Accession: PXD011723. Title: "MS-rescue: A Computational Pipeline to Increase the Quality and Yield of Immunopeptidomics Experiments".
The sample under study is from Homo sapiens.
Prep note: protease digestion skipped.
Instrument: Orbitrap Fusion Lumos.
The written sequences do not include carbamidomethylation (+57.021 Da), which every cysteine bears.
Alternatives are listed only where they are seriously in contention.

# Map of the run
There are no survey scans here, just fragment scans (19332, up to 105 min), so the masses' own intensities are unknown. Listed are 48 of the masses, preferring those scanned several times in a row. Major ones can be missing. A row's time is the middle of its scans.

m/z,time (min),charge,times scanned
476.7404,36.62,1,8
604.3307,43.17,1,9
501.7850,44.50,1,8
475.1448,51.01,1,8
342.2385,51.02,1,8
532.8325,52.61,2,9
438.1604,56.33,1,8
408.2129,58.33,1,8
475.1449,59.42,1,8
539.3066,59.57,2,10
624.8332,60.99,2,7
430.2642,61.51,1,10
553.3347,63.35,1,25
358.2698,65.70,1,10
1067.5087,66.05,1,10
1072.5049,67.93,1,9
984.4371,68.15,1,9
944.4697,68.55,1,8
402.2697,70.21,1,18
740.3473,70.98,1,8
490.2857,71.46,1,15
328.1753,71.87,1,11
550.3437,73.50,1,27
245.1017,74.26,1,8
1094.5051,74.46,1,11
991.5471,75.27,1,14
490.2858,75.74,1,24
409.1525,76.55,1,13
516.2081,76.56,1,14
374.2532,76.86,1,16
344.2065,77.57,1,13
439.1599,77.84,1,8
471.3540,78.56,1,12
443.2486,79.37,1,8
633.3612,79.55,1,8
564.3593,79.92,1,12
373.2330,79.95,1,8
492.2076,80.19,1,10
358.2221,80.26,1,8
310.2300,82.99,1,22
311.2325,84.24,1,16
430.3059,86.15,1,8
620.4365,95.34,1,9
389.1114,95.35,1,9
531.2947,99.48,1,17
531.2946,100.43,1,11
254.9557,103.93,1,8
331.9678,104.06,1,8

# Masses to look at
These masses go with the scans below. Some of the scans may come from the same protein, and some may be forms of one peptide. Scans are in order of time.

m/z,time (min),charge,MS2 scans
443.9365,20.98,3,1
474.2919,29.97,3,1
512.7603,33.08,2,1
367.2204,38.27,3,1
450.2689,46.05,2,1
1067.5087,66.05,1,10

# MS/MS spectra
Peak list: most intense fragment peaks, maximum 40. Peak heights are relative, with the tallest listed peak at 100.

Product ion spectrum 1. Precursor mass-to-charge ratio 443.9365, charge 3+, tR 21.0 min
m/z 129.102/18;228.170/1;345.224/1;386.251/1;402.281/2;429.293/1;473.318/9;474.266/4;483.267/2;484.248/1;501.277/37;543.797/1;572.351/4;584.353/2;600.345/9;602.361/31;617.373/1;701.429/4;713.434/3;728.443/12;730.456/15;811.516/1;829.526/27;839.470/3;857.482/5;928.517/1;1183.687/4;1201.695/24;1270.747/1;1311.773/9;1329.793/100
Candidates:
1. RTKDVKEAVRK: confident
Fragment assignments: y3 402.281, y4 473.318, y5 602.361, y6 730.456, y7 829.526, b3 386.251, b4 501.277, b5 600.345, b6 728.443, b7 857.482, b8 928.517, b10 1183.687, y1-18 129.102, y5-18 584.353, y6-17 713.434, y7-18 811.516, b4-18 483.267, b4-17 484.248, b7-18 839.470, a5 572.351, parent 1329.793, internal VK 228.170

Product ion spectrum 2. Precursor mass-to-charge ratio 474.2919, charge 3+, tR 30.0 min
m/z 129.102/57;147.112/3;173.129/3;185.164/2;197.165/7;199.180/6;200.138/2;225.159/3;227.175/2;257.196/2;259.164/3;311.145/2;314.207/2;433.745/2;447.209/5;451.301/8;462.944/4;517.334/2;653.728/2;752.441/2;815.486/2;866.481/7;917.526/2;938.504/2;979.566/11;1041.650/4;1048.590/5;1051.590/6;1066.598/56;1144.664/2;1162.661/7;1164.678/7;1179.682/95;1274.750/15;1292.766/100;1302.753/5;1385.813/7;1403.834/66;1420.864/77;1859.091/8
Candidates:
1. KLISINKRYTGK: confident
Fragment assignments: y1 147.112, y6 752.441, y7 866.481, y7^2+ 433.745, y8 979.566, y9 1066.598, y10 1179.682, y11 1292.766, b11 1274.750, y1-18 129.102, y9-18 1048.590, y10-17 1162.661, b2-17 225.159, parent 1420.864, internal LI-28 199.180, internal LI 227.175, internal LIS 314.207

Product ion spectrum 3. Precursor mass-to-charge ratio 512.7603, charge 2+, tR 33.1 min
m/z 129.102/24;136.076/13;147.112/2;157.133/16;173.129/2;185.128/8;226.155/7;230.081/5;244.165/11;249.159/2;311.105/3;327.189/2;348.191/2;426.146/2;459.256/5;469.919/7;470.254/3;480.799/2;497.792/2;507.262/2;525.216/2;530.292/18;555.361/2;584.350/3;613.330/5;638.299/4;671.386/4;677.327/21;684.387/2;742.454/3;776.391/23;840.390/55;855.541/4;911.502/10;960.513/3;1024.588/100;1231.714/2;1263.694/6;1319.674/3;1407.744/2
Candidates:
1. ALYM[+15.9949]ASQPK: confident
Fragment assignments: y1 147.112, y2 244.165, y4 459.256, y5 530.292, y6 677.327, y7 840.390, b2 185.128, b3 348.191, y1-18 129.102, y2-18 226.155, y6-64 613.330, y7-64 776.391, a2 157.133, imm Y 136.076

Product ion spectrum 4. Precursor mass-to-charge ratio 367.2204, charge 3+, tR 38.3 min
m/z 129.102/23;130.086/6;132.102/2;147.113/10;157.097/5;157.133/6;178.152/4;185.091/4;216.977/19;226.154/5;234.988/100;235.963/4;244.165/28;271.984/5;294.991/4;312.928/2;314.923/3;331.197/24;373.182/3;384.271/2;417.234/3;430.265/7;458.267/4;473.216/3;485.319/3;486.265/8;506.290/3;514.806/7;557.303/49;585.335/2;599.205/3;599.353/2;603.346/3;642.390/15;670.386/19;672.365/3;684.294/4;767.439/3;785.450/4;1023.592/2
Candidates:
1. ALRTDLVSPK: confident
Fragment assignments: y1 147.113, y2 244.165, y3 331.197, y4 430.265, y8^2+ 458.267, y9^2+ 514.806, b5 557.303, b6 670.386, y1-18 129.102, y1-17 130.086, y2-18 226.154, y3-18^2+ 157.097, y9-17^2+ 506.290, a2 157.133, a6 642.390, internal SP 185.091, internal RTD 373.182, internal LRTD 486.265

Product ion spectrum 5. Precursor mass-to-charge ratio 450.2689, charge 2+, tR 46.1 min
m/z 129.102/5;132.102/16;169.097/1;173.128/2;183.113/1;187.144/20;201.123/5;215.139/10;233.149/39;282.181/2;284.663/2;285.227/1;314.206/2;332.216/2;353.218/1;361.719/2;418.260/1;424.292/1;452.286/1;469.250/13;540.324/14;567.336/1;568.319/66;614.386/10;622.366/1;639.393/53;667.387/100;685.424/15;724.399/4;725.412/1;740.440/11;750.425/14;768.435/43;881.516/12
Candidates:
1. RPSGAVVTL: confident
Fragment assignments: y1 132.102, y2 233.149, y3 332.216, b5 469.250, b6 568.319, b6^2+ 284.663, b7 667.387, b8 768.435, y2-18 215.139, y3-18 314.206, y8-18 725.412, b8-18 750.425, a6 540.324, a7 639.393, a8 740.440, internal VT-28 173.128, internal VT-18 183.113, internal VT 201.123

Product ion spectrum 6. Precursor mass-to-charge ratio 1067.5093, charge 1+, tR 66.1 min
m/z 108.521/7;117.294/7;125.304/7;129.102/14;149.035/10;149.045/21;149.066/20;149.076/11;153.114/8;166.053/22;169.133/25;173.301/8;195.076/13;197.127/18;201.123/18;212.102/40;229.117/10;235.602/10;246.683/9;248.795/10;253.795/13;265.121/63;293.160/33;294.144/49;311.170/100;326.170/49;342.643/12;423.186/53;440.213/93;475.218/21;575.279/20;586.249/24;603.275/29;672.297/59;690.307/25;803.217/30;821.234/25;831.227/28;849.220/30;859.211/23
Candidates:
1. NPVEYSIVM[+15.9949]: confident
Fragment assignments: y1 166.053, y2 265.121, b2 212.102, b3 311.170, b4 440.213, b5 603.275, b6 690.307, y2-64 201.123, b4-17 423.186, b5-17 586.249, b6-18 672.297, a5 575.279, internal PV-28 169.133, internal PV 197.127, internal VE 229.117, internal PVE 326.170

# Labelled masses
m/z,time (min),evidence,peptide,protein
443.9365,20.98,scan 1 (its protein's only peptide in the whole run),RTKDVKEAVRK,NCAPG (rests on one peptide)
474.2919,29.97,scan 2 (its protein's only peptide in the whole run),KLISINKRYTGK,FOXRED2 (rests on one peptide)
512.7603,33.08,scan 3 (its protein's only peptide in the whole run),ALYM[+15.9949]ASQPK,COX7A2L (rests on one peptide)
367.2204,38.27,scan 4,ALRTDLVSPK,SMPD4
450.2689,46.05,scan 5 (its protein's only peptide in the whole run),RPSGAVVTL,NOSIP (rests on one peptide)
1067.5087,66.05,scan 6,NPVEYSIVM[+15.9949],SMPD4

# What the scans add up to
- Scans 4 and 6: 2 peptides of Sphingomyelin phosphodiesterase 4 (SMPD4, Q9NXE4). These scans cover residues 115-123 and 491-500 of its 866 residues.